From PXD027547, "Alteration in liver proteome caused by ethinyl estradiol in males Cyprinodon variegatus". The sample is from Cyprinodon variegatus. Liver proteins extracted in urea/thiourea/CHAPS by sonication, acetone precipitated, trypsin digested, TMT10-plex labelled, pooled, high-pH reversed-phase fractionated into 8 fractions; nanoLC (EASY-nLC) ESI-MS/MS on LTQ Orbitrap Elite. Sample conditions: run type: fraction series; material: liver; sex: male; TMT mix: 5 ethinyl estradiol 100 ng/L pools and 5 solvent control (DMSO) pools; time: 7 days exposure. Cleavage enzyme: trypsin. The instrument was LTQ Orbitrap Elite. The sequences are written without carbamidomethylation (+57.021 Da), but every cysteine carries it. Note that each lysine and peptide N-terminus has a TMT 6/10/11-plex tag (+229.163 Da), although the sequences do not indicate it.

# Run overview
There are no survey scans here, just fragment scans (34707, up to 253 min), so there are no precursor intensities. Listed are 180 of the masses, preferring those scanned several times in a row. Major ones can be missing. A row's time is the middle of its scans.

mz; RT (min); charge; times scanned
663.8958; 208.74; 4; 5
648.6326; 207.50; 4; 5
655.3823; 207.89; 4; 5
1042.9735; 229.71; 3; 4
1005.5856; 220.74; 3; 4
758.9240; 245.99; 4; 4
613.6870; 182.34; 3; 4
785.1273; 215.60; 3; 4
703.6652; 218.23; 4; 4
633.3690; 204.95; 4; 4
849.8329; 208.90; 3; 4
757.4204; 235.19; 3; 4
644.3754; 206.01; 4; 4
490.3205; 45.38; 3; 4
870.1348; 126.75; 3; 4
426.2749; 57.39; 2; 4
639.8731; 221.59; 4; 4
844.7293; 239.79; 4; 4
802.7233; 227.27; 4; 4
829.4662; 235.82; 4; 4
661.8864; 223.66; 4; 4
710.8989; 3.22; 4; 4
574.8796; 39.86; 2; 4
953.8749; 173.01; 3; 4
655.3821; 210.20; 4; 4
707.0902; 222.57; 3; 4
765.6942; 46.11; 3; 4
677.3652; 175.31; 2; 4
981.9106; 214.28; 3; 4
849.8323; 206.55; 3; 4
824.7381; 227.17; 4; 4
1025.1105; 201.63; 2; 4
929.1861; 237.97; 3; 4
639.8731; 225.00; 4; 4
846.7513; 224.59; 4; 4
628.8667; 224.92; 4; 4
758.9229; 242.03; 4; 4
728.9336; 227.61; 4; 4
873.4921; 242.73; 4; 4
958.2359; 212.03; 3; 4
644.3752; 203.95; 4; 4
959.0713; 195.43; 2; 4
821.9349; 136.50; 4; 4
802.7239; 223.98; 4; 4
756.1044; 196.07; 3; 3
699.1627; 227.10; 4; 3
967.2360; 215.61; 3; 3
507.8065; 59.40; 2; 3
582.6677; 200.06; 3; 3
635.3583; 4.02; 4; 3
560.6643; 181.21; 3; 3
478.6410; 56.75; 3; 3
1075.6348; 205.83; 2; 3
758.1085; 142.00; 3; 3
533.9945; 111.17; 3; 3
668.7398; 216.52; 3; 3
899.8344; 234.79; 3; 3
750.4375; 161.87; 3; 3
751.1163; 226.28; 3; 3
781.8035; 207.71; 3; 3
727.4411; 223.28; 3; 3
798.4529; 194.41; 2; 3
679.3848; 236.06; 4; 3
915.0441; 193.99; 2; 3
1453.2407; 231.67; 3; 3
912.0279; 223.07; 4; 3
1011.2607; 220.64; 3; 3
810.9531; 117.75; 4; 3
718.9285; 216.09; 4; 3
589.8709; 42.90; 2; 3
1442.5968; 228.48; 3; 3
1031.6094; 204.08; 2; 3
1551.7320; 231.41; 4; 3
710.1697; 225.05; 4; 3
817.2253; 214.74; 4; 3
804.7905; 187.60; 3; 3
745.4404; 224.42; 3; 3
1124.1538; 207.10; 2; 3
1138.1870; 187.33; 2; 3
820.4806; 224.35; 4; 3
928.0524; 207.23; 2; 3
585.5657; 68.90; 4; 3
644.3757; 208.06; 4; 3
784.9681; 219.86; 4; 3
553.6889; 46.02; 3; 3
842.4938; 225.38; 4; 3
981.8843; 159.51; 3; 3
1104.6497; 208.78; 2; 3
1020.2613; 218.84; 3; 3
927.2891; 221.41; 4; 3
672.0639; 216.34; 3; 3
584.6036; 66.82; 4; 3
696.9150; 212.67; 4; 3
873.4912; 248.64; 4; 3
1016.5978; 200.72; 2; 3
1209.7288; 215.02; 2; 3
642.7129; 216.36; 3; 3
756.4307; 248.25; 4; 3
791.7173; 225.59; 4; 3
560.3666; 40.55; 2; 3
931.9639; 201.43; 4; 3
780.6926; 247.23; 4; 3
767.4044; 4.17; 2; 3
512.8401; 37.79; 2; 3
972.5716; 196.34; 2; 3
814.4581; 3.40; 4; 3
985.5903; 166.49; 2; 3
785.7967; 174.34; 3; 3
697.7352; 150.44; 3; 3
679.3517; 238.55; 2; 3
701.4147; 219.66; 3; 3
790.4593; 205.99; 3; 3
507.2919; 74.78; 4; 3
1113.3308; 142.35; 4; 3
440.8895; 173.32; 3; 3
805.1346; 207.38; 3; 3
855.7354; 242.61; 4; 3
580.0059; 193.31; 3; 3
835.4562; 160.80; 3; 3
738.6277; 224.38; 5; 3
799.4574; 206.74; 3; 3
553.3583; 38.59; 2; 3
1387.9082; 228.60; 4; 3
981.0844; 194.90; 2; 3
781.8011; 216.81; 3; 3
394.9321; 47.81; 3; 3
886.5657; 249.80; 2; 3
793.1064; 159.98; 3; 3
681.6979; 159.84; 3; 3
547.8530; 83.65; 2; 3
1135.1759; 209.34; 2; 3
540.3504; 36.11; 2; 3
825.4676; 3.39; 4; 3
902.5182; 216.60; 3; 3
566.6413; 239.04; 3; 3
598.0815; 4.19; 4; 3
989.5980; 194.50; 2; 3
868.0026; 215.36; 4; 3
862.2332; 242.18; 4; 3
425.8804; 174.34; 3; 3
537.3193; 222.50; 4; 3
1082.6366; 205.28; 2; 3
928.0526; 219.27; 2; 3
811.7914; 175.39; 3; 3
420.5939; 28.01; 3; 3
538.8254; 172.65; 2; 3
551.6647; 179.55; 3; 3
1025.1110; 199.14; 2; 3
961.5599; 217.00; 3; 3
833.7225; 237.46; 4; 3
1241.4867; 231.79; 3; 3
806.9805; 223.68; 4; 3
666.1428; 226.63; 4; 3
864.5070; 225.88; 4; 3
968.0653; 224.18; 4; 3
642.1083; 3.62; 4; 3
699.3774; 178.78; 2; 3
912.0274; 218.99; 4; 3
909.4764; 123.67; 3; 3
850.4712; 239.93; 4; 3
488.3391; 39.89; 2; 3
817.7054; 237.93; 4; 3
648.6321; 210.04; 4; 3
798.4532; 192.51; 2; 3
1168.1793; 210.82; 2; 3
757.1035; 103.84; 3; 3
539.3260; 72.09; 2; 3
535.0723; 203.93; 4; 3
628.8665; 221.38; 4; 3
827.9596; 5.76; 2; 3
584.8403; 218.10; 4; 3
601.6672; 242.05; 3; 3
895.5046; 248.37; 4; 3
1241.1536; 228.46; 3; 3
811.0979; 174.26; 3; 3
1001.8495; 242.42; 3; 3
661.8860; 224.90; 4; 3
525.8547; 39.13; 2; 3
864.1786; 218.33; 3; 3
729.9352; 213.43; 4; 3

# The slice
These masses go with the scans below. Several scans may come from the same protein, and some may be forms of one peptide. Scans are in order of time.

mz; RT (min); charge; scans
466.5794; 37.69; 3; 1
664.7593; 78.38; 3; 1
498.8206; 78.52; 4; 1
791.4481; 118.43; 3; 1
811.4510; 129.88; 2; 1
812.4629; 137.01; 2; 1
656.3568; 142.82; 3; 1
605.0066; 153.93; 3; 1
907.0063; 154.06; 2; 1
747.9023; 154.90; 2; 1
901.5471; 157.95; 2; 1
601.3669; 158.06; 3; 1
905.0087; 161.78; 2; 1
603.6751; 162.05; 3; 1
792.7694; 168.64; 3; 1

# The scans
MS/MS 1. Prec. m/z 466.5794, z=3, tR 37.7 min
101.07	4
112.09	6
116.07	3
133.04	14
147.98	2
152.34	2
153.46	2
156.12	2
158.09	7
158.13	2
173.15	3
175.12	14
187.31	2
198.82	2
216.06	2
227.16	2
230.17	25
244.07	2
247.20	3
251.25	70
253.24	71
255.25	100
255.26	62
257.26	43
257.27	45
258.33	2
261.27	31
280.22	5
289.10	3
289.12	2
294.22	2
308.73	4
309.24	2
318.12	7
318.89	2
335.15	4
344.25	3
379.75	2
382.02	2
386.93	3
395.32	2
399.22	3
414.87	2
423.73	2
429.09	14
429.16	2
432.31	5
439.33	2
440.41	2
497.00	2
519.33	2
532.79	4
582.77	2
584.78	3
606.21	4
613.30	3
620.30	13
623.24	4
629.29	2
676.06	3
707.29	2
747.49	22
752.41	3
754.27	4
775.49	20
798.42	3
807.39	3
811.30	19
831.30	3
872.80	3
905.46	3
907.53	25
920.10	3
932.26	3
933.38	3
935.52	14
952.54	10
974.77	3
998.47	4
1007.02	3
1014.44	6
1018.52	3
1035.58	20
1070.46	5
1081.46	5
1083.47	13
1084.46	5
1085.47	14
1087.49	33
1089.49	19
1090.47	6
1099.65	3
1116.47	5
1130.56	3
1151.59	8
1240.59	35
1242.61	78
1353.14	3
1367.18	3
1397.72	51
Hits:
1) KGMCQCR - 0.90
Source protein: Dihydropyrimidine dehydrogenase [NADP(+)] (A0A3Q2ED11)
Peak labels: 101.07 is imm(Q); 112.09 is imm(R-NH3); 133.04 is imm(C(cam)); 158.09 is y1-NH3; 175.12 is y1; 230.17 is whole tag; 294.22 is b1²⁺; 318.12 is y2-NH3; 335.15 is y2; 606.21 is y4-NH3; 623.24 is y4; 747.49 is a3; 754.27 is y5; 775.49 is b3; 811.30 is y6; 907.53 is a4; 935.52 is b4; 1397.72 is parent

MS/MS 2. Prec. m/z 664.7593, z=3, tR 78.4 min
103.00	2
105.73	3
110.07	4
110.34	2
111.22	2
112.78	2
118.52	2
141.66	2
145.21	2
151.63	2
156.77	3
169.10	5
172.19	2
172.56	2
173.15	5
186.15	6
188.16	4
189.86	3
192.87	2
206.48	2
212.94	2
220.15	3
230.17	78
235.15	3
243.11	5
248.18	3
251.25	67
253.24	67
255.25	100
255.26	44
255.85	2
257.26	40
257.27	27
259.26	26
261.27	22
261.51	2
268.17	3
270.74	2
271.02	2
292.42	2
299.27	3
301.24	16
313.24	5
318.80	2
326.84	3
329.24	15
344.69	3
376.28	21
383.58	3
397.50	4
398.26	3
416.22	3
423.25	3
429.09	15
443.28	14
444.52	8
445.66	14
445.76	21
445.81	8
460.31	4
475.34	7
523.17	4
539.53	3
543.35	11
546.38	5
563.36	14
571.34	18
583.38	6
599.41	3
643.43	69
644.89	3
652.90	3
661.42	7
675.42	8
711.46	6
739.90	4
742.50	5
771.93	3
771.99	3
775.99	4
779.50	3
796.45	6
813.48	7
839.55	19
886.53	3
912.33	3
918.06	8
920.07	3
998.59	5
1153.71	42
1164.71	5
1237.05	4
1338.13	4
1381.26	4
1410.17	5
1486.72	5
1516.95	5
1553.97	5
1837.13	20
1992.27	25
Hits:
1) VNQPQKPVPAVK - 0.99
Source protein: Dihydropyrimidine dehydrogenase [NADP(+)] (A0A3Q2ED11)
Peak labels: 230.17 is whole tag; 268.17 is internal-VPA; 301.24 is a1; 329.24 is b1; 376.28 is y1; 443.28 is b2; 475.34 is y2; 543.35 is a3; 546.38 is y3; 571.34 is b3; 583.38 is internal-PQK; 643.43 is y4; 675.42 is b8²⁺; 711.46 is y9²⁺; 742.50 is y5; 779.50 is internal-PQKPV; 796.45 is b5; 839.55 is y6; 1153.71 is b6; 1992.27 is parent

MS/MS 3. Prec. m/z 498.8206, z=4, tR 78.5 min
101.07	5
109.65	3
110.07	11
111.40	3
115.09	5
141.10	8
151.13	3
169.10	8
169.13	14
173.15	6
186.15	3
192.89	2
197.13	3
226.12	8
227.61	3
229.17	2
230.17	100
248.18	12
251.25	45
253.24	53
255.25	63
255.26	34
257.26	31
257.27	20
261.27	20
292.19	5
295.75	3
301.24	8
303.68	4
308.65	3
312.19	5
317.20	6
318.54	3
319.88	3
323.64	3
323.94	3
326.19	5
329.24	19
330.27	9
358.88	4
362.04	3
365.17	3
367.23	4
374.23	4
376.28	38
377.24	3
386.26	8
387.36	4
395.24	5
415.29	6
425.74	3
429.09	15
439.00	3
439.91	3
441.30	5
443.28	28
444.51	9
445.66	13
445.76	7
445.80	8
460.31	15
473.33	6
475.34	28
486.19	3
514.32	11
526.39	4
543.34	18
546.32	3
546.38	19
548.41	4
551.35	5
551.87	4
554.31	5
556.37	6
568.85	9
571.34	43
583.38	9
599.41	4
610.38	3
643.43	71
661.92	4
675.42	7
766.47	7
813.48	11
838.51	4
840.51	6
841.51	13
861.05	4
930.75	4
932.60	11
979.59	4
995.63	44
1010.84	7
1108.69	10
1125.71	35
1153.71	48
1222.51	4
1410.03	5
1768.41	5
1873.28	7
Same neutral mass as scan 2, at another charge and at about the same time. Recurring here: scan 2's b2, b3, b6, b8²⁺, y1, y2, y3 and y4.
Hits:
1) VNQPQKPVPAVK - 0.99
Source protein: Dihydropyrimidine dehydrogenase [NADP(+)] (A0A3Q2ED11)
Peak labels: 101.07 is imm(Q); 230.17 is whole tag; 301.24 is a1; 329.24 is b1; 376.28 is y1; 415.29 is a2; 443.28 is b2; 475.34 is y2; 543.34 is a3; 546.38 is y3; 554.31 is b3-NH3; 568.85 is b6-NH3²⁺; 571.34 is b3; 583.38 is internal-PQK; 643.43 is y4; 675.42 is b8²⁺; 1125.71 is a6; 1153.71 is b6

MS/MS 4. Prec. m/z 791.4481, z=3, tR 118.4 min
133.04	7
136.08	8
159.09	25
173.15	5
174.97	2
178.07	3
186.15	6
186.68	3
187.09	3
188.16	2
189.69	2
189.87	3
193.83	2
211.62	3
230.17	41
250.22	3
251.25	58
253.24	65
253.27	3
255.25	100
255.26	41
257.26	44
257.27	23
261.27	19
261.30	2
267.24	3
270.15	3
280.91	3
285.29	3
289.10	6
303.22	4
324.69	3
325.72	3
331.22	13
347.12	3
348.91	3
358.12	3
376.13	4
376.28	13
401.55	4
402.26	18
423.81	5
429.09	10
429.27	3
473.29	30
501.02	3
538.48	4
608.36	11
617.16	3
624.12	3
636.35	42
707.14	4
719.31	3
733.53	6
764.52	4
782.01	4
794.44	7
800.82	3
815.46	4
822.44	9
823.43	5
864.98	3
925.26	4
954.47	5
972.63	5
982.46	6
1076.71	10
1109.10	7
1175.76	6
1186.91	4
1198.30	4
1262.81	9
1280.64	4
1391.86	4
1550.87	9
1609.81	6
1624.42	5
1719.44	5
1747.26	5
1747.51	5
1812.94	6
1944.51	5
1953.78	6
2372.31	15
Hits:
1) TAAYWCQSVTELKK - 0.99
Source protein: Dihydropyrimidine dehydrogenase [NADP(+)] (A0A3Q2ED11)
Peak labels: 133.04 is imm(C(cam)); 136.08 is imm(Y); 159.09 is imm(W); 230.17 is whole tag; 303.22 is a1; 331.22 is b1; 376.28 is y1; 402.26 is b2; 423.81 is y3²⁺; 473.29 is b3; 608.36 is a4; 636.35 is b4; 733.53 is y2; 794.44 is a5; 822.44 is b5; 954.47 is a6; 982.46 is b6; 1076.71 is y5; 1175.76 is y6; 1262.81 is y7

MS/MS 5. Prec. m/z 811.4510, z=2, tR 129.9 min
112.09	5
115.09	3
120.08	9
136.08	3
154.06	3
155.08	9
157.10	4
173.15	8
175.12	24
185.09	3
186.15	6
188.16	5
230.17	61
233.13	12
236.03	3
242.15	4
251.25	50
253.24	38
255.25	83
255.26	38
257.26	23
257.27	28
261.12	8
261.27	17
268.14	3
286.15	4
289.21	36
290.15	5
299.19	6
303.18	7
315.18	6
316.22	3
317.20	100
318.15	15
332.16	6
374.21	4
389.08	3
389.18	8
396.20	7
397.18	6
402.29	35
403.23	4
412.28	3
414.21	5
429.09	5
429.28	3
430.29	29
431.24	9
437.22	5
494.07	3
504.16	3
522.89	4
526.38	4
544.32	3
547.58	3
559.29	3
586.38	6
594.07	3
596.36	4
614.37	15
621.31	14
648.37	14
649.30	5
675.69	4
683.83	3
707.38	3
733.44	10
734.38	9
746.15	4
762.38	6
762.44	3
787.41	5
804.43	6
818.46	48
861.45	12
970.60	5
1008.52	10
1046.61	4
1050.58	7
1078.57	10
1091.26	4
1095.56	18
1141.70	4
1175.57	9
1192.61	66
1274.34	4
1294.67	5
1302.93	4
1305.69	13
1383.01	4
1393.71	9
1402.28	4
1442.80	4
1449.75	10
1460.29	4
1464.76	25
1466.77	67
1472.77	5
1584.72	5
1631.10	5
Hits:
1) SLPSFGPYLQQR - 0.99
Source protein: Dihydropyrimidine dehydrogenase [NADP(+)] (A0A3Q2ED11)
Peak labels: 112.09 is imm(R-NH3); 120.08 is imm(F); 136.08 is imm(Y); 175.12 is y1; 230.17 is whole tag; 286.15 is y2-NH3; 289.21 is a1; 303.18 is y2; 317.20 is b1; 318.15 is internal-GPY; 332.16 is internal-PSF; 374.21 is internal-PYL; 389.18 is internal-PSFG; 402.29 is a2; 412.28 is b2-H2O; 414.21 is y3-NH3; 430.29 is b2; 431.24 is y3; 544.32 is y4; 586.38 is a4; 596.36 is b4-H2O; 614.37 is b4; 649.30 is internal-PSFGPY; 707.38 is y5; 787.41 is y6-NH3; 804.43 is y6; 818.46 is b6; 861.45 is y7; 1008.52 is y8; 1050.58 is a8; 1078.57 is b8; 1095.56 is y9; 1175.57 is y10-NH3; 1192.61 is y10; 1305.69 is y11

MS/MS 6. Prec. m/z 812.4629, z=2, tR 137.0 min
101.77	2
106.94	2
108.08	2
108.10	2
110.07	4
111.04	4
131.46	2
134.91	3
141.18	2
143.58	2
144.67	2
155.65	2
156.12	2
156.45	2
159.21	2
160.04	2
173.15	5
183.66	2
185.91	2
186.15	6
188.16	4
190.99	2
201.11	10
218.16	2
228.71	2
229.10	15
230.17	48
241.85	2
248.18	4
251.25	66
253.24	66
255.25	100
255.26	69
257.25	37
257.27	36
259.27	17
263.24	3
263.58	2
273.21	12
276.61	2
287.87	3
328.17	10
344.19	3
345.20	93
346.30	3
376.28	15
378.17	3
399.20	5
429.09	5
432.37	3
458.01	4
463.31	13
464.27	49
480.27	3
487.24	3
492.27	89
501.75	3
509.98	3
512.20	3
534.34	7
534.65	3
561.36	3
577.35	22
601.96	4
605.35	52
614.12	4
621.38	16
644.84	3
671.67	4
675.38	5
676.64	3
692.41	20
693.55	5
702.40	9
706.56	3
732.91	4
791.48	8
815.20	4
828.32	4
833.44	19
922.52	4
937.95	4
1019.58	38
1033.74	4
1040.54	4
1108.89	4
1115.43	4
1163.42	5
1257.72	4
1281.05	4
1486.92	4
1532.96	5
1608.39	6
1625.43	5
Hits:
1) DFLPMVASASK - 0.99
Source protein: Dihydropyrimidine dehydrogenase [NADP(+)] (A0A3Q2ED11)
Peak labels: 230.17 is whole tag; 328.17 is internal-PMV; 345.20 is b1; 376.28 is y1; 399.20 is internal-PMVA; 463.31 is y2; 464.27 is a2; 492.27 is b2; 534.34 is y3; 577.35 is a3; 605.35 is b3; 621.38 is y4; 692.41 is y5; 702.40 is b4; 791.48 is y6; 833.44 is b5; 922.52 is y7; 1019.58 is y8

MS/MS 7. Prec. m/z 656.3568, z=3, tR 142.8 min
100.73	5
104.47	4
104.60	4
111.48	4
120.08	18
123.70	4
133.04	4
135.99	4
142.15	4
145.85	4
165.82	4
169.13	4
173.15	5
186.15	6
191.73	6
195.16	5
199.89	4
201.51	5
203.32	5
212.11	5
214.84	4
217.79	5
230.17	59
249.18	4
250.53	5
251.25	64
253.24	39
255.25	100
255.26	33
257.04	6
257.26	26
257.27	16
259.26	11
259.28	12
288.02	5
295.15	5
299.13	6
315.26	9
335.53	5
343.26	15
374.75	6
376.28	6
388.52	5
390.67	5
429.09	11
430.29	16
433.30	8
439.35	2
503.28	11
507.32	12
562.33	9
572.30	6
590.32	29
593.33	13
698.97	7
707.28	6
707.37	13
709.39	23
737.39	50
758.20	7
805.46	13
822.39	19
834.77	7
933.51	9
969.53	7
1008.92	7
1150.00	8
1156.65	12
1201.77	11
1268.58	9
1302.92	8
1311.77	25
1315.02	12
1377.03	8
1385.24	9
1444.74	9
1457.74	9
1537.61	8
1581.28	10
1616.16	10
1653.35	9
Hits:
1) LCSFPVLVN(+0.98)NCGK - 0.90
Source protein: Proline dehydrogenase (A0A3Q2GC45)
Peak labels: 120.08 is imm(F); 133.04 is imm(C(cam)); 230.17 is whole tag; 315.26 is a1; 343.26 is b1; 376.28 is y1; 433.30 is y2; 503.28 is b2; 562.33 is a3; 572.30 is b3-H2O; 590.32 is b3; 593.33 is y3; 707.37 is y4; 709.39 is a4; 737.39 is b4; 822.39 is y5; 933.51 is b6

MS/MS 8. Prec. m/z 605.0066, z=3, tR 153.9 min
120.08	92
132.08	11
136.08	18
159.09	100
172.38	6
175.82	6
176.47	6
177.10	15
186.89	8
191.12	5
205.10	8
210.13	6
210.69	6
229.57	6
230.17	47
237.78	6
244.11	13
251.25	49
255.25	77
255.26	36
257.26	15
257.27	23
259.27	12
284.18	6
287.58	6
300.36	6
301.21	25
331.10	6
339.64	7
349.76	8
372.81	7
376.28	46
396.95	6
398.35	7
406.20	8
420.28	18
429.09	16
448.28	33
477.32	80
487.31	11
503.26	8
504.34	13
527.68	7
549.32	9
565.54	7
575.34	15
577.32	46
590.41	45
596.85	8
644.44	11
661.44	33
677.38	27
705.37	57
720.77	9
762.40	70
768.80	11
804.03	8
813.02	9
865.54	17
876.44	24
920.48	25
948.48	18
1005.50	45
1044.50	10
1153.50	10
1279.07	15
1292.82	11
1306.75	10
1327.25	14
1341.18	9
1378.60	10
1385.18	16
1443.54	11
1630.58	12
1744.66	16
Hits:
1) AFEQGWGFALTK - 0.99
Source protein: Dihydropyrimidine dehydrogenase [NADP(+)] (A0A3Q2ED11)
Peak labels: 120.08 is imm(F); 159.09 is imm(W); 177.10 is internal-GF-CO; 205.10 is internal-GF; 230.17 is whole tag; 244.11 is internal-GW; 301.21 is b1; 376.28 is y1; 420.28 is a2; 448.28 is b2; 477.32 is y2; 549.32 is a3; 577.32 is b3; 590.41 is y3; 661.44 is y4; 677.38 is a4; 705.37 is b4; 762.40 is b5; 865.54 is y6; 920.48 is a6; 948.48 is b6; 1005.50 is b7

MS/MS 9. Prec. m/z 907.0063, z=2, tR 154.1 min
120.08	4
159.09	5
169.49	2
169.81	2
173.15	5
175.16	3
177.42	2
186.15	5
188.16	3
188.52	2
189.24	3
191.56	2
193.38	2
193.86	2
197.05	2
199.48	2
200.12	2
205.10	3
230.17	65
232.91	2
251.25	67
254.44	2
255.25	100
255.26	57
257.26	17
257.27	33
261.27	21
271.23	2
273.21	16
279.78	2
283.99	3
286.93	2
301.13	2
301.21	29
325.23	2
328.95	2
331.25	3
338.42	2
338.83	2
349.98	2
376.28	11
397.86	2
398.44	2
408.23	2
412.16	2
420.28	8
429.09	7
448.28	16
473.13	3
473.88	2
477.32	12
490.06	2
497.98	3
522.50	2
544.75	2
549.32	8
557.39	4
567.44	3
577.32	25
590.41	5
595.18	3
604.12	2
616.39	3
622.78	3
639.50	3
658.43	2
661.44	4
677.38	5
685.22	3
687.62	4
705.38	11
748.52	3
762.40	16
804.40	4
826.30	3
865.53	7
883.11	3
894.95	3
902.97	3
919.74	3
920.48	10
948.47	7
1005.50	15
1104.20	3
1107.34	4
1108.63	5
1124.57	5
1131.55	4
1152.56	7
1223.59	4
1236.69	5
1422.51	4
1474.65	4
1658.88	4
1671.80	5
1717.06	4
The same neutral mass as scan 8, at another charge and at about the same time. Shared peaks include that scan's b5, b6, b7, y1, y2, y3, y4 and y6.
Hits:
1) AFEQGWGFALTK - 0.99
Source protein: Dihydropyrimidine dehydrogenase [NADP(+)] (A0A3Q2ED11)
Peak labels: 120.08 is imm(F); 159.09 is imm(W); 230.17 is whole tag; 273.21 is a1; 301.13 is internal-GWG; 301.21 is b1; 376.28 is y1; 420.28 is a2; 448.28 is b2; 477.32 is y2; 549.32 is a3; 577.32 is b3; 590.41 is y3; 661.44 is y4; 677.38 is a4; 705.38 is b4; 762.40 is b5; 865.53 is y6; 920.48 is a6; 948.47 is b6; 1005.50 is b7; 1108.63 is y8; 1124.57 is a8; 1152.56 is b8; 1223.59 is b9; 1236.69 is y9

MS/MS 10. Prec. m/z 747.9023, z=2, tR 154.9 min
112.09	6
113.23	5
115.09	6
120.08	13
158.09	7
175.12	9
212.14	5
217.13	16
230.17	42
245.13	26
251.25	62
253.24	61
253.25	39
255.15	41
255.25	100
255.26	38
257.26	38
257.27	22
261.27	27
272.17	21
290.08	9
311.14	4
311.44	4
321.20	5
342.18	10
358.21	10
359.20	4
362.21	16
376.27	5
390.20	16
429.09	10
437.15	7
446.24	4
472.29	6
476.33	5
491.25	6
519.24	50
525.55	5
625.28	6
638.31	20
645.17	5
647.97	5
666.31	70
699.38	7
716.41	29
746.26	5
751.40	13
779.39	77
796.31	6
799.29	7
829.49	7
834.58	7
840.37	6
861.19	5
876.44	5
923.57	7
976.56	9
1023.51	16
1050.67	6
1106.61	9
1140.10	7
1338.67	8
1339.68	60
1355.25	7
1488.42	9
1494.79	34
Hits:
1) CEFLPFLSPR - 0.99
Source protein: Dihydropyrimidine dehydrogenase [NADP(+)] (A0A3Q2ED11)
Peak labels: 112.09 is imm(R-NH3); 120.08 is imm(F); 158.09 is y1-NH3; 175.12 is y1; 230.17 is whole tag; 255.15 is y2-NH3; 272.17 is y2; 342.18 is y3-NH3; 358.21 is internal-FLP; 359.20 is y3; 362.21 is a1; 390.20 is b1; 472.29 is y4; 491.25 is a2; 519.24 is b2; 638.31 is a3; 666.31 is b3; 699.38 is y6-NH3; 716.41 is y6; 751.40 is a4; 779.39 is b4; 829.49 is y7; 876.44 is b5; 976.56 is y8; 1023.51 is b6; 1494.79 is parent

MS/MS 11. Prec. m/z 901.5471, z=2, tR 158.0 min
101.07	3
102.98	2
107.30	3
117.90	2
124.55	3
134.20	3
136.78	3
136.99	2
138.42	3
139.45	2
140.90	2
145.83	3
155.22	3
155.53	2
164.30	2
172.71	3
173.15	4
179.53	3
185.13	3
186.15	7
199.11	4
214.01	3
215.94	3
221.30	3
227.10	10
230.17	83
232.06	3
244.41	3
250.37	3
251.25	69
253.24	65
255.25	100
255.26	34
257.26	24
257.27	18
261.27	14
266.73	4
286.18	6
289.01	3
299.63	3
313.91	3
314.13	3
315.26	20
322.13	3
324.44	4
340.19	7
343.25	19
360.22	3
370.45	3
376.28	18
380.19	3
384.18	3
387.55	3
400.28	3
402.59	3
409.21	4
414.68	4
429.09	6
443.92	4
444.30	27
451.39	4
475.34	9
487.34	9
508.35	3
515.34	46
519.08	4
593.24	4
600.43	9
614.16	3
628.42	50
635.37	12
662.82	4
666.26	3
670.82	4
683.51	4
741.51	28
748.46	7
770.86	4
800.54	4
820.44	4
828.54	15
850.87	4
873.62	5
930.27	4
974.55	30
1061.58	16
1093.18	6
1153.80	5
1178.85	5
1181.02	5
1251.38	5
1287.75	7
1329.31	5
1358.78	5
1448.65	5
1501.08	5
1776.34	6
Hits:
1) ITALLSPELCVK - 0.99
Source protein: Proline dehydrogenase (A0A3Q2GC45)
Peak labels: 230.17 is whole tag; 286.18 is internal-TAL; 314.13 is internal-SPE; 315.26 is a1; 340.19 is internal-PEL; 343.25 is b1; 376.28 is y1; 444.30 is b2; 475.34 is y2; 487.34 is a3; 515.34 is b3; 600.43 is a4; 628.42 is b4; 635.37 is y3; 741.51 is b5; 748.46 is y4; 800.54 is a6; 828.54 is b6; 974.55 is y6; 1061.58 is y7; 1287.75 is y9

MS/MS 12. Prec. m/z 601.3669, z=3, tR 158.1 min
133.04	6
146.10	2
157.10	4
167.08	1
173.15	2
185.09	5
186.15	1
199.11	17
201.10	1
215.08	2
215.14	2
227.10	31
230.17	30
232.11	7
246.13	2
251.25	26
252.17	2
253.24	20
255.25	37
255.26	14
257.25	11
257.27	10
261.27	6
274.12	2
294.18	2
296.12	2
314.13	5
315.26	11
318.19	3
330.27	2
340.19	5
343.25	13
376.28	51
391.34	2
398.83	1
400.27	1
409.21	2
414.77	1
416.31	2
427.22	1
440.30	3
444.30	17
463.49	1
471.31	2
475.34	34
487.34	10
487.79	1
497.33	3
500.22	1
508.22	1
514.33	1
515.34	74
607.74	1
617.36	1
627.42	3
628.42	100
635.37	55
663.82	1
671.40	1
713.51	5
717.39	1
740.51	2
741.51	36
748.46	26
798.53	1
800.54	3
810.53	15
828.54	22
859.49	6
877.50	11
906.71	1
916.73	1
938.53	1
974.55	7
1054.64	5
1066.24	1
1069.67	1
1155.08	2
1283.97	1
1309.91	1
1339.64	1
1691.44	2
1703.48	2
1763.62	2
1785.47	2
Same neutral mass as scan 11, at another charge and at about the same time. Shared peaks include scan 11's b4, b5, b6, y1, y2, y3, y4 and y6.
Hits:
1) ITALLSPELCVK - 0.99
Source protein: Proline dehydrogenase (A0A3Q2GC45)
Peak labels: 133.04 is imm(C(cam)); 157.10 is internal-SP-CO; 167.08 is internal-SP-H2O; 185.09 is internal-SP; 199.11 is internal-PE-CO; 227.10 is internal-PE; 230.17 is whole tag; 246.13 is internal-LC-CO; 274.12 is internal-LC; 296.12 is internal-SPE-H2O; 314.13 is internal-SPE; 315.26 is a1; 318.19 is y3²⁺; 340.19 is internal-PEL; 343.25 is b1; 376.28 is y1; 416.31 is a2; 427.22 is internal-LSPE; 444.30 is b2; 475.34 is y2; 487.34 is a3; 497.33 is b3-H2O; 500.22 is internal-PELC; 515.34 is b3; 617.36 is y3-H2O; 628.42 is b4; 635.37 is y3; 713.51 is a5; 741.51 is b5; 748.46 is y4; 800.54 is a6; 810.53 is b6-H2O; 828.54 is b6; 859.49 is y5-H2O; 877.50 is y5; 974.55 is y6; 1054.64 is b8

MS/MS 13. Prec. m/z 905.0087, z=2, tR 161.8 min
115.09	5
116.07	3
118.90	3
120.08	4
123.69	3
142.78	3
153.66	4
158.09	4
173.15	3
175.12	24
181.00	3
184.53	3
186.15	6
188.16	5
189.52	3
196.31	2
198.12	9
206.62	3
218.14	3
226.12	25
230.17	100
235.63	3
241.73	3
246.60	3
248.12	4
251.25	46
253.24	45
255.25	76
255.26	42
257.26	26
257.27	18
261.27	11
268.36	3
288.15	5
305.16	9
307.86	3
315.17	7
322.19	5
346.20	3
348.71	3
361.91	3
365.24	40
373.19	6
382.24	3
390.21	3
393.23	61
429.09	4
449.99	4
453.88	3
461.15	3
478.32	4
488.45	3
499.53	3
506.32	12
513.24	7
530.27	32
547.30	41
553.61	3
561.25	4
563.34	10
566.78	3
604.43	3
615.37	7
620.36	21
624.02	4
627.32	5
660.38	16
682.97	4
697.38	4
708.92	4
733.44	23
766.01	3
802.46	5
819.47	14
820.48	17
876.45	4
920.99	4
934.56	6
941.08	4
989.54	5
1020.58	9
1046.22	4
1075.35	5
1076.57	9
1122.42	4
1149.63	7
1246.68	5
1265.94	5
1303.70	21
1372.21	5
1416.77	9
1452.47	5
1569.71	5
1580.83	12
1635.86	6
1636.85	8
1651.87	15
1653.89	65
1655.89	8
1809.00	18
Hits:
1) YIGGLSLSEIPQFR - 0.99
Source protein: Dihydropyrimidine dehydrogenase [NADP(+)] (A0A3Q2ED11)
Peak labels: 120.08 is imm(F); 158.09 is y1-NH3; 175.12 is y1; 230.17 is whole tag; 288.15 is internal-SLS; 305.16 is y2-NH3; 315.17 is internal-GGLS; 322.19 is y2; 365.24 is a1; 373.19 is internal-PQF; 393.23 is b1; 478.32 is a2; 506.32 is b2; 530.27 is y4-NH3; 547.30 is y4; 563.34 is b3; 620.36 is b4; 660.38 is y5; 733.44 is b5; 802.46 is b6-H2O; 820.48 is b6; 876.45 is y7; 989.54 is y8; 1020.58 is b8; 1076.57 is y9; 1149.63 is b9; 1246.68 is y11; 1303.70 is y12; 1809.00 is parent

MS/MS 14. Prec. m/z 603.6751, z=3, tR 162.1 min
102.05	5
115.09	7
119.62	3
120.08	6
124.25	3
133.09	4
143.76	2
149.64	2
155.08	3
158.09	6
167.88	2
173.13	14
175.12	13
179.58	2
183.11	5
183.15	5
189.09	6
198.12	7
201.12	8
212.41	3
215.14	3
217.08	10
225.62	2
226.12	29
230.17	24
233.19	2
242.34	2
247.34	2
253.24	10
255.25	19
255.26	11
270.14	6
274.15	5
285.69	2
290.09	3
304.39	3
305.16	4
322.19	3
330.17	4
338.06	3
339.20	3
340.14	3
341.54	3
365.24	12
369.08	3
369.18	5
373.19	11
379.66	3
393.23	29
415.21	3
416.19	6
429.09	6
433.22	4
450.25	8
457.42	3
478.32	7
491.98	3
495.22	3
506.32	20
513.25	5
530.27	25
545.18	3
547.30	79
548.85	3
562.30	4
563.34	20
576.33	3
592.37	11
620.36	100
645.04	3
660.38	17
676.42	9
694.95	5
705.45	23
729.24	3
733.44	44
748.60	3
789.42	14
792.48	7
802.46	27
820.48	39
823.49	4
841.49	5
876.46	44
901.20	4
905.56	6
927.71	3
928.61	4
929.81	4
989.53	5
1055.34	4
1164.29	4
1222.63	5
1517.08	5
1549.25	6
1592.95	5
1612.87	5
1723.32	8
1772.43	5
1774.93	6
The same neutral mass as scan 13, in a different charge state and at about the same time. Recurring here: that scan's b4, b5, b6, y1, y2, y4, y5 and y7.
Hits:
1) YIGGLSLSEIPQFR - 0.99
Source protein: Dihydropyrimidine dehydrogenase [NADP(+)] (A0A3Q2ED11)
Peak labels: 102.05 is imm(E); 120.08 is imm(F); 158.09 is y1-NH3; 173.13 is internal-LS-CO; 175.12 is y1; 183.11 is internal-LS-H2O; 189.09 is internal-SE-CO; 198.12 is internal-PQ-CO; 201.12 is internal-LS; 217.08 is internal-SE; 226.12 is internal-PQ; 230.17 is whole tag; 274.15 is y4²⁺; 305.16 is y2-NH3; 322.19 is y2; 330.17 is internal-LSE; 339.20 is internal-IPQ; 365.24 is a1; 373.19 is internal-PQF; 393.23 is b1; 433.22 is y3-NH3; 450.25 is y3; 478.32 is a2; 506.32 is b2; 530.27 is y4-NH3; 547.30 is y4; 563.34 is b3; 592.37 is a4; 620.36 is b4; 660.38 is y5; 705.45 is a5; 733.44 is b5; 789.42 is y6; 792.48 is a6; 802.46 is b6-H2O; 820.48 is b6; 876.46 is y7

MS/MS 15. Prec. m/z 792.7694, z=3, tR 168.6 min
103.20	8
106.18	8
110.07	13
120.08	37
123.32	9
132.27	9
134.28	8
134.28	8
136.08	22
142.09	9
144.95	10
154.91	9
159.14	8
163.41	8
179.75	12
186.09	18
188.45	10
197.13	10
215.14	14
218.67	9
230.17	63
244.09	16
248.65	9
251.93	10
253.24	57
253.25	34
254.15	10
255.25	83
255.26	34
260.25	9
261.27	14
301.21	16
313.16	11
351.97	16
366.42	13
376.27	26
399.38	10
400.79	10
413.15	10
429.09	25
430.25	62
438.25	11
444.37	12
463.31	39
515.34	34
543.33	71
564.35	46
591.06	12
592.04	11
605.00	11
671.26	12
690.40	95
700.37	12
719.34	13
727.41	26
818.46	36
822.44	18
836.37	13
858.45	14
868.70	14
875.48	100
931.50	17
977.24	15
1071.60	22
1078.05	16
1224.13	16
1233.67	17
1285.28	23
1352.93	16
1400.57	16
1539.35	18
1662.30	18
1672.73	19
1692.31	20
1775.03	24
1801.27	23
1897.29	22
Hits:
1) AEIFQGLTLDQGFYTSK - 0.99
Source protein: Dihydropyrimidine dehydrogenase [NADP(+)] (A0A3Q2ED11)
Peak labels: 120.08 is imm(F); 136.08 is imm(Y); 230.17 is whole tag; 301.21 is b1; 376.27 is y1; 430.25 is b2; 463.31 is y2; 515.34 is a3; 543.33 is b3; 564.35 is y3; 690.40 is b4; 727.41 is y4; 818.46 is b5; 858.45 is b6-NH3; 875.48 is b6; 931.50 is y6; 1071.60 is b8-H2O

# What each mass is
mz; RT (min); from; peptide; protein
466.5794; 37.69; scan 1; KGMCQCR; Dihydropyrimidine dehydrogenase [NADP(+)] (A0A3Q2ED11)
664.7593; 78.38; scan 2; VNQPQKPVPAVK; Dihydropyrimidine dehydrogenase [NADP(+)] (A0A3Q2ED11)
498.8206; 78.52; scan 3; VNQPQKPVPAVK; Dihydropyrimidine dehydrogenase [NADP(+)] (A0A3Q2ED11)
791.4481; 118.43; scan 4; TAAYWCQSVTELKK; Dihydropyrimidine dehydrogenase [NADP(+)] (A0A3Q2ED11)
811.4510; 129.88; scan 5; SLPSFGPYLQQR; Dihydropyrimidine dehydrogenase [NADP(+)] (A0A3Q2ED11)
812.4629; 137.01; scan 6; DFLPMVASASK; Dihydropyrimidine dehydrogenase [NADP(+)] (A0A3Q2ED11)
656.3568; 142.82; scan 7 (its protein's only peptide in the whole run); LCSFPVLVN(+0.98)NCGK; Proline dehydrogenase (A0A3Q2GC45) (rests on one peptide)
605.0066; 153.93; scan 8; AFEQGWGFALTK; Dihydropyrimidine dehydrogenase [NADP(+)] (A0A3Q2ED11)
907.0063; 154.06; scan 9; AFEQGWGFALTK; Dihydropyrimidine dehydrogenase [NADP(+)] (A0A3Q2ED11)
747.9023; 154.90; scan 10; CEFLPFLSPR; Dihydropyrimidine dehydrogenase [NADP(+)] (A0A3Q2ED11)
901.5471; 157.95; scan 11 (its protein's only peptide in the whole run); ITALLSPELCVK; Proline dehydrogenase (A0A3Q2GC45) (rests on one peptide)
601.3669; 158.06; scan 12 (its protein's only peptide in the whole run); ITALLSPELCVK; Proline dehydrogenase (A0A3Q2GC45) (rests on one peptide)
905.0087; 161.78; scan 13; YIGGLSLSEIPQFR; Dihydropyrimidine dehydrogenase [NADP(+)] (A0A3Q2ED11)
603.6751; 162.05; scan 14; YIGGLSLSEIPQFR; Dihydropyrimidine dehydrogenase [NADP(+)] (A0A3Q2ED11)
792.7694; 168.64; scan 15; AEIFQGLTLDQGFYTSK; Dihydropyrimidine dehydrogenase [NADP(+)] (A0A3Q2ED11)

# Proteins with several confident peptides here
- Scans 1, 2, 3, 4, 5, 6, 8, 9, 10, 13, 14 and 15: 9 peptides of Dihydropyrimidine dehydrogenase [NADP(+)] (A0A3Q2ED11). These scans cover residues 222-235, 291-325, 385-394, 563-574, 617-630, 874-885 and 912-923 of its 1022 residues.
- Scans 7, 11 and 12: 2 peptides of Proline dehydrogenase (A0A3Q2GC45). These scans cover residues 65-77 and 174-185 of its 464 residues.